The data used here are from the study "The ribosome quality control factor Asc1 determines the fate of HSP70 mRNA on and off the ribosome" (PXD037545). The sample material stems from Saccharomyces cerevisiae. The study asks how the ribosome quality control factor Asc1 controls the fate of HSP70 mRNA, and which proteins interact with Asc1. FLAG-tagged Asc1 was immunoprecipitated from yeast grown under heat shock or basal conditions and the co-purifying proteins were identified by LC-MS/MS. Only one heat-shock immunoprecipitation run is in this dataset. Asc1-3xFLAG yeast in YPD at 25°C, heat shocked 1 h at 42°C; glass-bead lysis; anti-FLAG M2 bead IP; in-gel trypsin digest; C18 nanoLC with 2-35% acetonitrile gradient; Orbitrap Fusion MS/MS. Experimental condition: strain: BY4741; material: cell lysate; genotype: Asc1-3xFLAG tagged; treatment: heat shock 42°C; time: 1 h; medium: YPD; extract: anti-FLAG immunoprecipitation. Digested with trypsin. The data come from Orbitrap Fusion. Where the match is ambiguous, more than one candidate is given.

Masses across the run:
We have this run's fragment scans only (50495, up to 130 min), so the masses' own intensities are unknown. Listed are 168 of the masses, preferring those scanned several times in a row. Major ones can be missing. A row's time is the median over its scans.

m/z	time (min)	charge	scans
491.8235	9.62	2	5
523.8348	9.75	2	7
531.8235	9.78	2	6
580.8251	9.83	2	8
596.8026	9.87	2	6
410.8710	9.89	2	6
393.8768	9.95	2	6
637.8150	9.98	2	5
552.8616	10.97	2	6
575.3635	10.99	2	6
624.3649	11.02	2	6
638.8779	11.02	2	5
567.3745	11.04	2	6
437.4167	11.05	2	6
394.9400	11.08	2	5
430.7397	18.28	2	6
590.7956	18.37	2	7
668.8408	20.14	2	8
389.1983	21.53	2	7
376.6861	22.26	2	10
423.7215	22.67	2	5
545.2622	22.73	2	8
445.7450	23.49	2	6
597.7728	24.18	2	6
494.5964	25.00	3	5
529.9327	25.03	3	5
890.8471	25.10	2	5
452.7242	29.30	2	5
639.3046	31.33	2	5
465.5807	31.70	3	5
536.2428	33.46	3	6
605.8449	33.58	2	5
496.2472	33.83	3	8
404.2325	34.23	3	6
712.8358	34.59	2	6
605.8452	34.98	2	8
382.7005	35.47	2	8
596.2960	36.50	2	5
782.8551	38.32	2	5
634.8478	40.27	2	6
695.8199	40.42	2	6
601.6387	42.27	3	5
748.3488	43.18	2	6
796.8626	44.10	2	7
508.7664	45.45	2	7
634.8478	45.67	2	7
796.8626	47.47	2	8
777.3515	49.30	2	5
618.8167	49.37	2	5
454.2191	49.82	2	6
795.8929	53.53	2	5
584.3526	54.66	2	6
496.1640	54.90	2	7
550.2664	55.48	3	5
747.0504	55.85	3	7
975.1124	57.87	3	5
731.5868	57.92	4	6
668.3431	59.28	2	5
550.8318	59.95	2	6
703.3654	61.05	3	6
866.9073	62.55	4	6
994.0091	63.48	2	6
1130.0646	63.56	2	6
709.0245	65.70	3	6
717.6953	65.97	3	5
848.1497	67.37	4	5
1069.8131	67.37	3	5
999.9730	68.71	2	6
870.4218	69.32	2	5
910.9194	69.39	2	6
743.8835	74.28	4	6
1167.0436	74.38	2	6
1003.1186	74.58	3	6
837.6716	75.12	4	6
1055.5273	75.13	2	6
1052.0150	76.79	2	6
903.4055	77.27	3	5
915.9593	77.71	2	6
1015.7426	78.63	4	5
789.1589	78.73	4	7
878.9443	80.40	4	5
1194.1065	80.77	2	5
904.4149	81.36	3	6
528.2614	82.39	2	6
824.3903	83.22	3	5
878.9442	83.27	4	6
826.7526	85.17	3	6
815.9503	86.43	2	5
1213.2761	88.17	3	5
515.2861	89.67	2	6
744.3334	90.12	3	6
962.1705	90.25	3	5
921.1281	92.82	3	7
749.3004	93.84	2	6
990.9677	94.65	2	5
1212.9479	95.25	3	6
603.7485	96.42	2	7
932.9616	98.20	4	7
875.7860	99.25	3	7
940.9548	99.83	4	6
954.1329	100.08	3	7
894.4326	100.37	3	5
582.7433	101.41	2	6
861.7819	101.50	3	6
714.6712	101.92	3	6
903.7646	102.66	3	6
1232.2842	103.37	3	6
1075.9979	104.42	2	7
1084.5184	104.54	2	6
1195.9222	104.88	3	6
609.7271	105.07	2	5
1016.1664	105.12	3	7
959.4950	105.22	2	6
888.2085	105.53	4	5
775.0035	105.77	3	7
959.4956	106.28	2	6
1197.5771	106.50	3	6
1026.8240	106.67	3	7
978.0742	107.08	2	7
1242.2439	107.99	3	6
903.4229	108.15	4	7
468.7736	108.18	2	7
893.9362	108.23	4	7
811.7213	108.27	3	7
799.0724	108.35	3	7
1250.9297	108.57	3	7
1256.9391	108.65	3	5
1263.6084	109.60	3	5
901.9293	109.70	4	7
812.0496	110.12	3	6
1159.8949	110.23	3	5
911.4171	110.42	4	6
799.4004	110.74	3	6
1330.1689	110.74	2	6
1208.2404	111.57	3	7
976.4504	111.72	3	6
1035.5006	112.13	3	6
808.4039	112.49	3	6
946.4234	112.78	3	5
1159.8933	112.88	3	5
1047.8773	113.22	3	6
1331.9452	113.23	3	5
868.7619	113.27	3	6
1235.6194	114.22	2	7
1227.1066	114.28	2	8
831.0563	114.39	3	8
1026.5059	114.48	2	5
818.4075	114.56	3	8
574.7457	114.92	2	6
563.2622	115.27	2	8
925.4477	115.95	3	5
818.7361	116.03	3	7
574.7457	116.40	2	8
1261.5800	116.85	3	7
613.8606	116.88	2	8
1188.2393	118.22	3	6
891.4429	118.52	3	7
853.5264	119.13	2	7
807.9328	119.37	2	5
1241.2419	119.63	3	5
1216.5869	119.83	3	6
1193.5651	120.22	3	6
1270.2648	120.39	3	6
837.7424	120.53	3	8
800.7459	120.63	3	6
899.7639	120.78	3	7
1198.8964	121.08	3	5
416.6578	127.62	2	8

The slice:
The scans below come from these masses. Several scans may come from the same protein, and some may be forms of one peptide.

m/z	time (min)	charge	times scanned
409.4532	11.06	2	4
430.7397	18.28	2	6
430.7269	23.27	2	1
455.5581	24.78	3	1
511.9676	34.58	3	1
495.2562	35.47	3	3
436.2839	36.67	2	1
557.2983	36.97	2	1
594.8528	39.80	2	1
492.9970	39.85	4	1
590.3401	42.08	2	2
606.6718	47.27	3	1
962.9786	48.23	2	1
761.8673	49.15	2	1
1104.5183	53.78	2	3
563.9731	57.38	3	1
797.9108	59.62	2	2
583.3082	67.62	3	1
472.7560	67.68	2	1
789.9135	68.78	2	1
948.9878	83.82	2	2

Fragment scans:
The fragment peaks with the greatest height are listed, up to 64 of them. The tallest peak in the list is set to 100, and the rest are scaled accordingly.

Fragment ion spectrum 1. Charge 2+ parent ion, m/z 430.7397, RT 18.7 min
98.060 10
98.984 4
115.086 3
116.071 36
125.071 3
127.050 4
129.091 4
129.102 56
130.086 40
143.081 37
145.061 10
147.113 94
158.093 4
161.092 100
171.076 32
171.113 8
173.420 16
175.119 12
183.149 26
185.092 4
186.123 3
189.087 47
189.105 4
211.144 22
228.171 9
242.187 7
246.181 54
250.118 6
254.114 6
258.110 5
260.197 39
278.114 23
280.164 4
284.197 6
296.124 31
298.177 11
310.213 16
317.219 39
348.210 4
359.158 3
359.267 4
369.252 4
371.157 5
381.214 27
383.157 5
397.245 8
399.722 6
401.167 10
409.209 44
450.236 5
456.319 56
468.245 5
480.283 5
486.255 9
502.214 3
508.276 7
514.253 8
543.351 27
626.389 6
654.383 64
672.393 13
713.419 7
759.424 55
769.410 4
Proposed peptide: TST(fo)SPIVK
Probability: 0.90
Ions assigned: y1 at 147.113; y2 at 246.181; y3 at 359.267; y4 at 456.319; y5 at 543.351; y6 at 672.393; y7 at 759.424; b2 at 189.087; b5 at 502.214; y1-H2O at 129.102; y1-NH3 at 130.086; y2-H2O at 228.171; y6-H2O at 654.383; b2-H2O at 171.076; a2 at 161.092; internal-PI-CO at 183.149; internal-SP at 185.092; internal-PI at 211.144; internal-SPI-H2O at 280.164; internal-SPI at 298.177; internal-PIV at 310.213; internal-SPIV at 397.245; internal-ST(fo)SP at 401.167

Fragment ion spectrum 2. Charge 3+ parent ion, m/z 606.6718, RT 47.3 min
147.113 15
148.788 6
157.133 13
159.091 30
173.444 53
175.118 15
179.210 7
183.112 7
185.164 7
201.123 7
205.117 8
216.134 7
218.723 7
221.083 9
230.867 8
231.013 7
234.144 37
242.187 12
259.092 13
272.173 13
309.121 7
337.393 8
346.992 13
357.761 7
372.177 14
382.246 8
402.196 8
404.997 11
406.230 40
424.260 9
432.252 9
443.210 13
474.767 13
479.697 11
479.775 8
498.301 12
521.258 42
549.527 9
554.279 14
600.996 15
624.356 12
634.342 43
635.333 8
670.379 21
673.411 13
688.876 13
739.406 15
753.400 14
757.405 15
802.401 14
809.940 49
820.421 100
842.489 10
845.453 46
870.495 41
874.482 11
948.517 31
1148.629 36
Proposed peptide: KALEEVSLKWIDTASK
Probability: 0.99
Ions assigned: y1 at 147.113; y2 at 234.144; y4 at 406.230; y5 at 521.258; y6 at 634.342; y7 at 820.421; y8 at 948.517; y8^2 at 474.767; y10 at 1148.629; y11^2 at 624.356; y12^2 at 688.876; y13^2 at 753.400; y14^2 at 809.940; y15^2 at 845.453; b6 at 670.379; b7 at 757.405; b8 at 870.495; y2-H2O at 216.134; y7-NH3^2 at 402.196; b2-NH3 at 183.112; b4-H2O at 424.260; b5-NH3 at 554.279; b7-H2O at 739.406; precursor-NH3^3 at 600.996; internal-SL at 201.123; internal-LK at 242.187; internal-EE at 259.092; internal-LEE at 372.177; immonium W at 159.091

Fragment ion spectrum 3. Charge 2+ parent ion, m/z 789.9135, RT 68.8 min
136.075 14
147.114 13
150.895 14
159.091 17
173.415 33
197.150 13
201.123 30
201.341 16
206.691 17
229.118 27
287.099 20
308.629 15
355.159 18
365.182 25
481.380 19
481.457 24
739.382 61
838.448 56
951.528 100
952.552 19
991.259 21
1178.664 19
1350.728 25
Proposed peptide: VEDGNILVFQVSMK
Probability: 0.99
Ions assigned: y1 at 147.114; y3 at 365.182; y6 at 739.382; y7 at 838.448; y8 at 951.528; y10 at 1178.664; y12 at 1350.728; b2 at 229.118; a2 at 201.123; internal-DGN at 287.099

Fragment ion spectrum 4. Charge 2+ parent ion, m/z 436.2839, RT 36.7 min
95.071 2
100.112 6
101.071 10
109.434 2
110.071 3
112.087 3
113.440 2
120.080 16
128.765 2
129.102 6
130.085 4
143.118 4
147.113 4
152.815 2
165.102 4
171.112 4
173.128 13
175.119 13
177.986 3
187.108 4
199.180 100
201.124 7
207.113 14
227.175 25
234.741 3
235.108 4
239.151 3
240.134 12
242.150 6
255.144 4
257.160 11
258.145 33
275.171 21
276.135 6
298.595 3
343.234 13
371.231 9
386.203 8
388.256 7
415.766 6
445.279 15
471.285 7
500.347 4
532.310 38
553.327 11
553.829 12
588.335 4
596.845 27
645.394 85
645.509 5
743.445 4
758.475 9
Proposed peptide: LIISGLQK
Probability: 0.99
Ions assigned: y1 at 147.113; y2 at 275.171; y3 at 388.256; y4 at 445.279; y5 at 532.310; y6 at 645.394; y7 at 758.475; b2 at 227.175; y1-H2O at 129.102; y1-NH3 at 130.085; y2-H2O at 257.160; y2-NH3 at 258.145; y3-NH3 at 371.231; a2 at 199.180; internal-GL-CO at 143.118; internal-GL at 171.112; internal-IS-CO at 173.128; internal-IS at 201.124; internal-LQ at 242.150; internal-SGLQ at 386.203; immonium Q at 101.071

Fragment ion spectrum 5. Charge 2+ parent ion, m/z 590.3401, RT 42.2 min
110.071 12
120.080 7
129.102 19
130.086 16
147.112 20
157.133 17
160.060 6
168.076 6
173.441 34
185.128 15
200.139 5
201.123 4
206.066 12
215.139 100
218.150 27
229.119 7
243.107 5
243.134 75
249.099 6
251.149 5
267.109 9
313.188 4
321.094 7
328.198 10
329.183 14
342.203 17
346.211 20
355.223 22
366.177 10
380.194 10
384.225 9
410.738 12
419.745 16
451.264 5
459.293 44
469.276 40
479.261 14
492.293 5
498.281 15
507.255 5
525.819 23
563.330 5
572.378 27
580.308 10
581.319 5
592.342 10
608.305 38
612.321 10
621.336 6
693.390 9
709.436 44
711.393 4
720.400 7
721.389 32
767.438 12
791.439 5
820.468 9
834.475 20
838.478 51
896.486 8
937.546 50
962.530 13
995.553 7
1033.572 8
Proposed peptide: ELVPSHEKLK
Probability: 0.60
Ions assigned: y1 at 147.112; y7 at 838.478; y7^2 at 419.745; y8 at 937.546; y8^2 at 469.276; y9^2 at 525.819; b2 at 243.134; b3 at 342.203; b9 at 1033.572; y1-H2O at 129.102; y1-NH3 at 130.086; y7-H2O at 820.468; y7-H2O^2 at 410.738; a2 at 215.139; internal-HE-H2O at 249.099; internal-HE at 267.109; immonium H at 110.071

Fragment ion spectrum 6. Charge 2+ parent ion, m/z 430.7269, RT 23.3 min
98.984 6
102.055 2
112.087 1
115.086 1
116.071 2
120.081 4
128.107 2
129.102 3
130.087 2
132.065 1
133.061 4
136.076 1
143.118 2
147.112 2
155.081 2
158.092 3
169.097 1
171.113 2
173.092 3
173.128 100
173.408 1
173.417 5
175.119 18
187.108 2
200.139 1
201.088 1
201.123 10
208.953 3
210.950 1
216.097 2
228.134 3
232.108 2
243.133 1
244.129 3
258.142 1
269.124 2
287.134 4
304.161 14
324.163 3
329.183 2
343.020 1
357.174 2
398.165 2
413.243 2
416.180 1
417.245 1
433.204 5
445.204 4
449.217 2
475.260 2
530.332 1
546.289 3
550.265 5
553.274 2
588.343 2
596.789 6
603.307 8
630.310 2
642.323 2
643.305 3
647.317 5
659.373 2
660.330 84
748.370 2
Proposed peptide: SLGGLEER
Probability: 0.99
Ions assigned: y1 at 175.119; y2 at 304.161; y3 at 433.204; y4 at 546.289; y5 at 603.307; y6 at 660.330; b2 at 201.123; b3 at 258.142; y1-NH3 at 158.092; y2-NH3 at 287.134; y3-NH3 at 416.180; y6-H2O at 642.323; y6-NH3 at 643.305; a2 at 173.128; internal-LG-CO at 143.118; internal-LG at 171.113; internal-LGG at 228.134; internal-LE at 243.133; internal-GGLE at 357.174; immonium E at 102.055; immonium R-NH3 at 112.087

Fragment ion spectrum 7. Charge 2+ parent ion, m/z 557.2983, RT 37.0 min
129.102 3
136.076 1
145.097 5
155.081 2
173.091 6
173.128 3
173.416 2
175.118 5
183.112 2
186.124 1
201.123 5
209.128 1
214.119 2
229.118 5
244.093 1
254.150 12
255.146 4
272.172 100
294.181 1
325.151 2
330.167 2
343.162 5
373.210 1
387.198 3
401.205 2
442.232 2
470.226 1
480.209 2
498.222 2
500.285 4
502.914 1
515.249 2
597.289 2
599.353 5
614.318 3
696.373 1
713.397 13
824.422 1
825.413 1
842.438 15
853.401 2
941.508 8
Proposed peptide: ATVENVLDPR
Probability: 0.99
Ions assigned: y1 at 175.118; y2 at 272.172; y3 at 387.198; y4 at 500.285; y5 at 599.353; y6 at 713.397; y8 at 941.508; b2 at 173.091; b4 at 401.205; b5 at 515.249; b6 at 614.318; b8 at 842.438; y2-NH3 at 255.146; y6-NH3 at 696.373; b2-H2O at 155.081; b3-H2O at 254.150; b5-NH3 at 498.222; b6-NH3 at 597.289; b8-H2O at 824.422; b8-NH3 at 825.413; a2 at 145.097; a4 at 373.210; internal-TV-CO at 173.128; internal-TV-H2O at 183.112; internal-NV-CO at 186.124; internal-TV at 201.123; internal-NV at 214.119; internal-VE at 229.118; internal-EN at 244.093; internal-VEN-H2O at 325.151; internal-TVE at 330.167; internal-VEN at 343.162; internal-VENV at 442.232

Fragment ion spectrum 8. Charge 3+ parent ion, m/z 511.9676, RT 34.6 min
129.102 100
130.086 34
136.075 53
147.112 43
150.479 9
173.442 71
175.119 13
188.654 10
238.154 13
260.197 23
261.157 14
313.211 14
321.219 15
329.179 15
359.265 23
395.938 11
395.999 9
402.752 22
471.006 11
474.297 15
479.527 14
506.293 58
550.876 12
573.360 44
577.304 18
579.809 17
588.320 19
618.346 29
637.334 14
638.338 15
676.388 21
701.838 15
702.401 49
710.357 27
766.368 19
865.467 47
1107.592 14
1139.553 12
Proposed peptide: KAVKELYEVDVLK
Probability: 0.99
Ions assigned: y1 at 147.112; y2 at 260.197; y3 at 359.265; y4 at 474.297; y5 at 573.360; y6 at 702.401; y7 at 865.467; y9 at 1107.592; y10^2 at 618.346; b10^2 at 588.320; y1-H2O at 129.102; y1-NH3 at 130.086; b10-NH3^2 at 579.809; precursor-NH3^3 at 506.293; immonium Y at 136.075

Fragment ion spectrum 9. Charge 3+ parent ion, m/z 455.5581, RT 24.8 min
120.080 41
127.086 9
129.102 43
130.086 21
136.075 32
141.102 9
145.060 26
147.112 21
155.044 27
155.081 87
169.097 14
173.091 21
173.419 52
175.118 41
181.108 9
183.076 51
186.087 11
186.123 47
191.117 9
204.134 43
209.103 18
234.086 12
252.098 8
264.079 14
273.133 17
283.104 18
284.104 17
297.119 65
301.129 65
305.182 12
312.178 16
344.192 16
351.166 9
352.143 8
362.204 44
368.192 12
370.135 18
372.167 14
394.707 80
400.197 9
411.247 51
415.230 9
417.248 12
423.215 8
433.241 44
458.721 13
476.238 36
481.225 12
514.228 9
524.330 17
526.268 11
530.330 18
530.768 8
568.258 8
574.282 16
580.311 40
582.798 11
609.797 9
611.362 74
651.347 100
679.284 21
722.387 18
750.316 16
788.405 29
Proposed peptide: EANVYHAFAGTGK
Probability: 0.99
Ions assigned: y1 at 147.112; y2 at 204.134; y3 at 305.182; y4 at 362.204; y5 at 433.241; y6 at 580.311; y7 at 651.347; y8 at 788.405; y8^2 at 394.707; y9^2 at 476.238; y11^2 at 582.798; y1-H2O at 129.102; y1-NH3 at 130.086; y2-H2O at 186.123; y4-H2O at 344.192; y5-H2O at 415.230; y11-NH3^2 at 574.282; y12-NH3^2 at 609.797; b2-H2O at 183.076; b3-H2O at 297.119; a2 at 173.091; internal-HA-CO at 181.108; internal-AN at 186.087; internal-HA at 209.103; internal-YH-CO at 273.133; internal-YH at 301.129; internal-YHA at 372.167; internal-VYH at 400.197; immonium F at 120.080; immonium Y at 136.075

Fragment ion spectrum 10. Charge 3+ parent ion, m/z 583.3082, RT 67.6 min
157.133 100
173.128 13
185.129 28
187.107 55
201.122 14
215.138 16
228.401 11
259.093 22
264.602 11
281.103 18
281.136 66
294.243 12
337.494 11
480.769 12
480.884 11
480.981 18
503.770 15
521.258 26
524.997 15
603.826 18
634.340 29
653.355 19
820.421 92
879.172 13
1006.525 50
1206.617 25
Against scan 2, this peptide measures about 70.09 Da lighter. Recurring here: scan 2's y5, y6 and y7.
Proposed peptide: ALEEVSLK(cm)WIDTASK
Probability: 0.75
Ions assigned: y5 at 521.258; y6 at 634.340; y7 at 820.421; y8 at 1006.525; y8^2 at 503.770; y10 at 1206.617; y10^2 at 603.826; y11^2 at 653.355; b2 at 185.129; a2 at 157.133; internal-SL-CO at 173.128; internal-VS at 187.107; internal-SL at 201.122; internal-EE at 259.093

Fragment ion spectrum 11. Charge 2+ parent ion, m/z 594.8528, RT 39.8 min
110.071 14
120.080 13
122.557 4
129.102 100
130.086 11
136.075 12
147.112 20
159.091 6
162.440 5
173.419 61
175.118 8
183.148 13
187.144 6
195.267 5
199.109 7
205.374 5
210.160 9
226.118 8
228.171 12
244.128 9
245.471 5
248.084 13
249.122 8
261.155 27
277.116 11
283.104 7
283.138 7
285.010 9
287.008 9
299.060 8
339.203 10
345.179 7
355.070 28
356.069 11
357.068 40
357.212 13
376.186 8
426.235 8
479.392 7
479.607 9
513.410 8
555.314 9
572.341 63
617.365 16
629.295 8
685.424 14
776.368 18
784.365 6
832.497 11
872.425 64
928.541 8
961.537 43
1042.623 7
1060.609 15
Proposed peptide: KVEFLPTLNK
Probability: 0.99
Ions assigned: y1 at 147.112; y2 at 261.155; y5 at 572.341; y6 at 685.424; y7 at 832.497; y8 at 961.537; y9 at 1060.609; b2 at 228.171; b3 at 357.212; b5 at 617.365; b8 at 928.541; y1-H2O at 129.102; y1-NH3 at 130.086; y2-NH3 at 244.128; y5-NH3 at 555.314; b2-H2O at 210.160; b3-H2O at 339.203; internal-VEF at 376.186; internal-PTLN at 426.235; immonium F at 120.080

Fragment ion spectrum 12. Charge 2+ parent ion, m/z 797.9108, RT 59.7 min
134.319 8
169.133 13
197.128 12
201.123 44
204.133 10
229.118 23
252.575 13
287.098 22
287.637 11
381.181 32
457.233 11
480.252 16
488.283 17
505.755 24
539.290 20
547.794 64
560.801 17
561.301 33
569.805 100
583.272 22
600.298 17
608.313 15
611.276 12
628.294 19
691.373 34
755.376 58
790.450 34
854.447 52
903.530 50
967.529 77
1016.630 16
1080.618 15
Relative to scan 3, the neutral mass is about 15.99 Da heavier. Recurring here: that scan's b2. Moved by the same mass: scan 3's y3 to 381.181, y6 to 755.376, y7 to 854.447, y8 to 967.529.
Proposed peptide: VEDGNILVFQVSM(ox)K
Probability: 0.99
Ions assigned: y3 at 381.181; y4 at 480.252; y5 at 608.313; y6 at 755.376; y7 at 854.447; y8 at 967.529; y9 at 1080.618; b2 at 229.118; b6 at 628.294; y7-CH4SO at 790.450; y8-CH4SO at 903.530; b6-NH3 at 611.276; a2 at 201.123; a6 at 600.298; internal-DGN at 287.098

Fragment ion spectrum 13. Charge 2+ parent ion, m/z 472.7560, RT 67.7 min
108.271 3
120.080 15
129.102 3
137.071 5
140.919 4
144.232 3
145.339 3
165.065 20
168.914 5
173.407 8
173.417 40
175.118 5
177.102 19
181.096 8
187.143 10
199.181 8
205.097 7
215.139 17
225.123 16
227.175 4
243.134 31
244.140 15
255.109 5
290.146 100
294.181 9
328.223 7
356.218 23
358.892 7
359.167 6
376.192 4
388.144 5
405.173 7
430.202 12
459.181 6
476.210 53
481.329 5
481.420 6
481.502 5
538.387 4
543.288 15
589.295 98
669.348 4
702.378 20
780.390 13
Proposed peptide: LIELADDR
Probability: 0.99
Ions assigned: y1 at 175.118; y2 at 290.146; y3 at 405.173; y4 at 476.210; y5 at 589.295; b2 at 227.175; b3 at 356.218; y3-NH3 at 388.144; y4-NH3 at 459.181; a2 at 199.181; a3 at 328.223; internal-IE-CO at 215.139; internal-IE-H2O at 225.123; internal-IE at 243.134

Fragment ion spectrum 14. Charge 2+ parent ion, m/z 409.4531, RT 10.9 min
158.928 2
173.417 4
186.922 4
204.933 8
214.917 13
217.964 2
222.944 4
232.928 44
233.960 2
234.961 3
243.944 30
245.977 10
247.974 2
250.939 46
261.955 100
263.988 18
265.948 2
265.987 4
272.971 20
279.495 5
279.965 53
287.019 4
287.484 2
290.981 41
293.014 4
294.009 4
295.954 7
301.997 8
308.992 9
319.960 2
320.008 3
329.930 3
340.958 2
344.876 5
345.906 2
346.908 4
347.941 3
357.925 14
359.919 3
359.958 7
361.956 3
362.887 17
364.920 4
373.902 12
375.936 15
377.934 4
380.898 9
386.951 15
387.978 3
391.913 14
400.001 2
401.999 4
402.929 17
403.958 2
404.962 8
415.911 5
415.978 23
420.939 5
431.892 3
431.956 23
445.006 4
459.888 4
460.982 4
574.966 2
Proposed peptide: unidentified

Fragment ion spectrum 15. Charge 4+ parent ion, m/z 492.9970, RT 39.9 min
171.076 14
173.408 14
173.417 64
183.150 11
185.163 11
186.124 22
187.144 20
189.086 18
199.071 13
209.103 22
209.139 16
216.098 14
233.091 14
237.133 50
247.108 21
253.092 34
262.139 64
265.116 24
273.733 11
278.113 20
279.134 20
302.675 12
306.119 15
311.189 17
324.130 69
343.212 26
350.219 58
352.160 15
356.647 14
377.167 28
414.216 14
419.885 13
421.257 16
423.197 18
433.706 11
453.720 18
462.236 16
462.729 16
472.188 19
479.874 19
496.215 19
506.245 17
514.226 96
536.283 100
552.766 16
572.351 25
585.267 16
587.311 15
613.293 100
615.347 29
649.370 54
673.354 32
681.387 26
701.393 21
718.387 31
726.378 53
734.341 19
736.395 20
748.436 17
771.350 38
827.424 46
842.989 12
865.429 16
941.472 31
Proposed peptide: LVHADLSEYNTIVHDDK
Probability: 0.99
Ions assigned: y2 at 262.139; y3 at 377.167; y3^2 at 189.086; y4 at 514.226; y5 at 613.293; y6 at 726.378; y7 at 827.424; y7^2 at 414.216; y8 at 941.472; y9^2 at 552.766; b3 at 350.219; b4 at 421.257; b5 at 536.283; b6 at 649.370; b7 at 736.395; b8 at 865.429; y4-H2O at 496.215; y8-H2O^2 at 462.236; y8-NH3^2 at 462.729; b7-H2O at 718.387; a2 at 185.163; internal-HA at 209.103; internal-VH-CO at 209.139; internal-NT at 216.098; internal-VH at 237.133; internal-HD at 253.092; internal-YN at 278.113; internal-HAD at 324.130; internal-VHD at 352.160; internal-VHAD at 423.197

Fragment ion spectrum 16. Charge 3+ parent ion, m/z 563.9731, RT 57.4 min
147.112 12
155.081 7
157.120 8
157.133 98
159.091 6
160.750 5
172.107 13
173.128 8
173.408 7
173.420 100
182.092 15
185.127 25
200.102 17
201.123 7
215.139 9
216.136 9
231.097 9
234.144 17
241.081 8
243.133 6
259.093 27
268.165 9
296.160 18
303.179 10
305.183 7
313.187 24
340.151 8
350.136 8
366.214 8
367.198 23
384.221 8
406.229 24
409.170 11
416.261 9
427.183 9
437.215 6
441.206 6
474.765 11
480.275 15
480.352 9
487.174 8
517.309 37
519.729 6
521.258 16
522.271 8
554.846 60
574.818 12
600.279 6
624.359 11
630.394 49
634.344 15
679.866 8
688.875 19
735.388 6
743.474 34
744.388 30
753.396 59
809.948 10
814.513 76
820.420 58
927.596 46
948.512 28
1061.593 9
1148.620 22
Compared with scan 2, this peptide measures about 128.10 Da lighter. Shared peaks include that scan's y7, y8, y8^2, y10, y11^2, y12^2, y13^2 and y14^2.
Proposed peptide: ALEEVSLKWIDTASK
Probability: 0.99
Ions assigned: y1 at 147.112; y2 at 234.144; y3 at 305.183; y4 at 406.229; y5 at 521.258; y6 at 634.344; y7 at 820.420; y8 at 948.512; y8^2 at 474.765; y9 at 1061.593; y10 at 1148.620; y10^2 at 574.818; y11^2 at 624.359; y12^2 at 688.875; y13^2 at 753.396; y14^2 at 809.948; b2 at 185.127; y2-H2O at 216.136; y12-H2O^2 at 679.866; y13-H2O^2 at 744.388; b3-H2O at 296.160; a2 at 157.133; internal-SL-CO at 173.128; internal-SL at 201.123; internal-LE-CO at 215.139; internal-EE-CO at 231.097; internal-EE-H2O at 241.081; internal-LE at 243.133; internal-EE at 259.093; immonium W at 159.091

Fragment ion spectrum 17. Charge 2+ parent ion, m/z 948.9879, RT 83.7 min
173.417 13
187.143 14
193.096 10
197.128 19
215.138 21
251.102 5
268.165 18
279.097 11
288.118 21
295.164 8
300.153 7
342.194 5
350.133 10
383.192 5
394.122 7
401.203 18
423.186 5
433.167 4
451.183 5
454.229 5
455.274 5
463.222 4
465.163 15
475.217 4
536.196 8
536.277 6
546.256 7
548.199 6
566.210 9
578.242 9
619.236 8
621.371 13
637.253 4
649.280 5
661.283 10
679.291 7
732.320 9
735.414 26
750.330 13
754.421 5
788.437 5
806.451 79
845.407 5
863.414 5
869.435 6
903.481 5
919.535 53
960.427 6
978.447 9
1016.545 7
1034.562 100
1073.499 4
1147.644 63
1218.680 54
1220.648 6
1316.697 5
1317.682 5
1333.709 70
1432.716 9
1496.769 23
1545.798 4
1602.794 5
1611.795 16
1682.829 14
Proposed peptide: LTADYDALDIANRIGYI
Probability: 0.99
Ions assigned: y2 at 295.164; y5 at 621.371; y6 at 735.414; y7 at 806.451; y8 at 919.535; y9 at 1034.562; y10 at 1147.644; y11 at 1218.680; y12 at 1333.709; y13 at 1496.769; y14 at 1611.795; y15 at 1682.829; b2 at 215.138; b4 at 401.203; b6 at 679.291; b7 at 750.330; b8 at 863.414; b9 at 978.447; b13 at 1432.716; b14 at 1545.798; b15 at 1602.794; y9-H2O at 1016.545; y12-NH3 at 1316.697; b2-H2O at 197.128; b3-H2O at 268.165; b4-H2O at 383.192; b5-H2O at 546.256; b6-H2O at 661.283; b7-H2O at 732.320; b8-H2O at 845.407; b9-H2O at 960.427; a2 at 187.143; internal-DY-CO at 251.102; internal-DY at 279.097; internal-TAD at 288.118; internal-DAL at 300.153; internal-ADY at 350.133; internal-DYD at 394.122; internal-TADY at 451.183; internal-IANR at 455.274; internal-ADYD at 465.163

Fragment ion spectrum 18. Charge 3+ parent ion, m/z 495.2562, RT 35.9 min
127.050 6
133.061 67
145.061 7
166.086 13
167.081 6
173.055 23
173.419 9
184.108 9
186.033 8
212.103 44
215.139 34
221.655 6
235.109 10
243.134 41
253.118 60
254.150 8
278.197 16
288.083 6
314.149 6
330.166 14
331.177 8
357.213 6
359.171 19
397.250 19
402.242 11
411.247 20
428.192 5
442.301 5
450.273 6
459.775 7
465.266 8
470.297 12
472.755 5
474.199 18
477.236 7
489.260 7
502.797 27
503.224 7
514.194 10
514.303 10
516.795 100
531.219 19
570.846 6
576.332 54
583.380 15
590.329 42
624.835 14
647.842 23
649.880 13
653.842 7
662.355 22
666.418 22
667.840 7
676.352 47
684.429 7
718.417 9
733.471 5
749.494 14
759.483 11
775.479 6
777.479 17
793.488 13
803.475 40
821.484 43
Proposed peptide: no reliable match

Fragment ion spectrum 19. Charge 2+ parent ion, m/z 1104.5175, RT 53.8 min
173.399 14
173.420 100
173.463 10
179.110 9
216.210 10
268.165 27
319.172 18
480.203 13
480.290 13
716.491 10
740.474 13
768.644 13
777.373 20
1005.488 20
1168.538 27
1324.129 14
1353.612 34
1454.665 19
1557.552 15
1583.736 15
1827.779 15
Proposed peptide: APVIDEETGQYEVLETDGSR
Probability: 0.90
Ions assigned: y3 at 319.172; y7 at 777.373; y9 at 1005.488; y10 at 1168.538; y12 at 1353.612; y13 at 1454.665; y14 at 1583.736; y16 at 1827.779; b3 at 268.165

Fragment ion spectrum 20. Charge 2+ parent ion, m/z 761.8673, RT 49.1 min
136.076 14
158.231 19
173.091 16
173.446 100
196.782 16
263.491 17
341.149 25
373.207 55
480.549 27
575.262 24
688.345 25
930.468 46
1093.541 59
Proposed peptide: EASAAYEILSDPEK
Probability: 0.90
Ions assigned: y3 at 373.207; y5 at 575.262; y6 at 688.345; y8 at 930.468; y9 at 1093.541; b4-H2O at 341.149; a2 at 173.091; immonium Y at 136.076

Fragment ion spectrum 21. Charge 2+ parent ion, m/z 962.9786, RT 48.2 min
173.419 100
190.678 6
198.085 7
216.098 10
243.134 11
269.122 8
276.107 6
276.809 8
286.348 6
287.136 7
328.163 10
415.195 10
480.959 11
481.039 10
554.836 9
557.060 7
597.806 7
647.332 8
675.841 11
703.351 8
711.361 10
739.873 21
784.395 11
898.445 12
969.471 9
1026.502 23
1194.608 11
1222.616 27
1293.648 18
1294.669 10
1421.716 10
Proposed peptide: EILSGFHNAGPVAGAGAASGAA
Probability: 0.99
Ions assigned: b2 at 243.134; b6 at 647.332; b7 at 784.395; b8 at 898.445; b9 at 969.471; b10 at 1026.502; b12 at 1222.616; b13 at 1293.648; b14^2 at 675.841; b15 at 1421.716; b15^2 at 711.361; b16^2 at 739.873; y4-H2O at 287.136; internal-ASG-H2O at 198.085; internal-ASG at 216.098

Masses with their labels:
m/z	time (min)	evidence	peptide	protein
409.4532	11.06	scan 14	unknown	-
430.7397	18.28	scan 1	TST(fo)SPIVK	-
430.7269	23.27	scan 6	SLGGLEER	RIO1
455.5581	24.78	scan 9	EANVYHAFAGTGK	RIO1
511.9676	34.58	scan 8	KAVKELYEVDVLK	RPL25
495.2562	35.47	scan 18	unknown	-
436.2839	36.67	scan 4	LIISGLQK	MSK1
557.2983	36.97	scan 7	ATVENVLDPR	RIO1
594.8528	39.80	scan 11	KVEFLPTLNK	MSK1
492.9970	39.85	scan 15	LVHADLSEYNTIVHDDK	RIO1
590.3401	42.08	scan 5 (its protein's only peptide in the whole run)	ELVPSHEKLK (uncertain)	CDC53, if the peptide is right (rests on one peptide)
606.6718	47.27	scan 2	KALEEVSLKWIDTASK	RPL3
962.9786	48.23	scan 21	EILSGFHNAGPVAGAGAASGAA	RPP1B
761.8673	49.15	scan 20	EASAAYEILSDPEK	YDJ1
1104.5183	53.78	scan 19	APVIDEETGQYEVLETDGSR	RIO1
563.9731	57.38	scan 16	ALEEVSLKWIDTASK	RPL3
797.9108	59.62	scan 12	VEDGNILVFQVSM(ox)K	RPL25
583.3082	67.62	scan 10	ALEEVSLK(cm)WIDTASK (uncertain)	RPL3, if the peptide is right
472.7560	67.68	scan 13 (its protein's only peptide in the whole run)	LIELADDR	YLR326W (rests on one peptide)
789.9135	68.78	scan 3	VEDGNILVFQVSMK	RPL25
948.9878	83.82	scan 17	LTADYDALDIANRIGYI	RPL25

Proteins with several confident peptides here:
- Scans 2 and 16: 2 peptides of Large ribosomal subunit protein uL3 (RPL3, P14126). These scans cover residues 349-364 of its 387 residues. Scan 10 may belong here too.
- Scans 3, 8, 12 and 17: 3 peptides of Large ribosomal subunit protein uL23 (RPL25, P04456). These scans cover residues 76-89, 97-109 and 126-142 of its 142 residues.
- Scans 4 and 11: 2 peptides of Lysine--tRNA ligase, mitochondrial (MSK1, P32048). These scans cover residues 289-296 and 378-387 of its 576 residues.
- Scans 6, 7, 9, 15 and 19: 5 peptides of Serine/threonine-protein kinase RIO1 (RIO1, Q12196). These scans cover residues 52-61, 87-119, 240-256 and 354-361 of its 484 residues.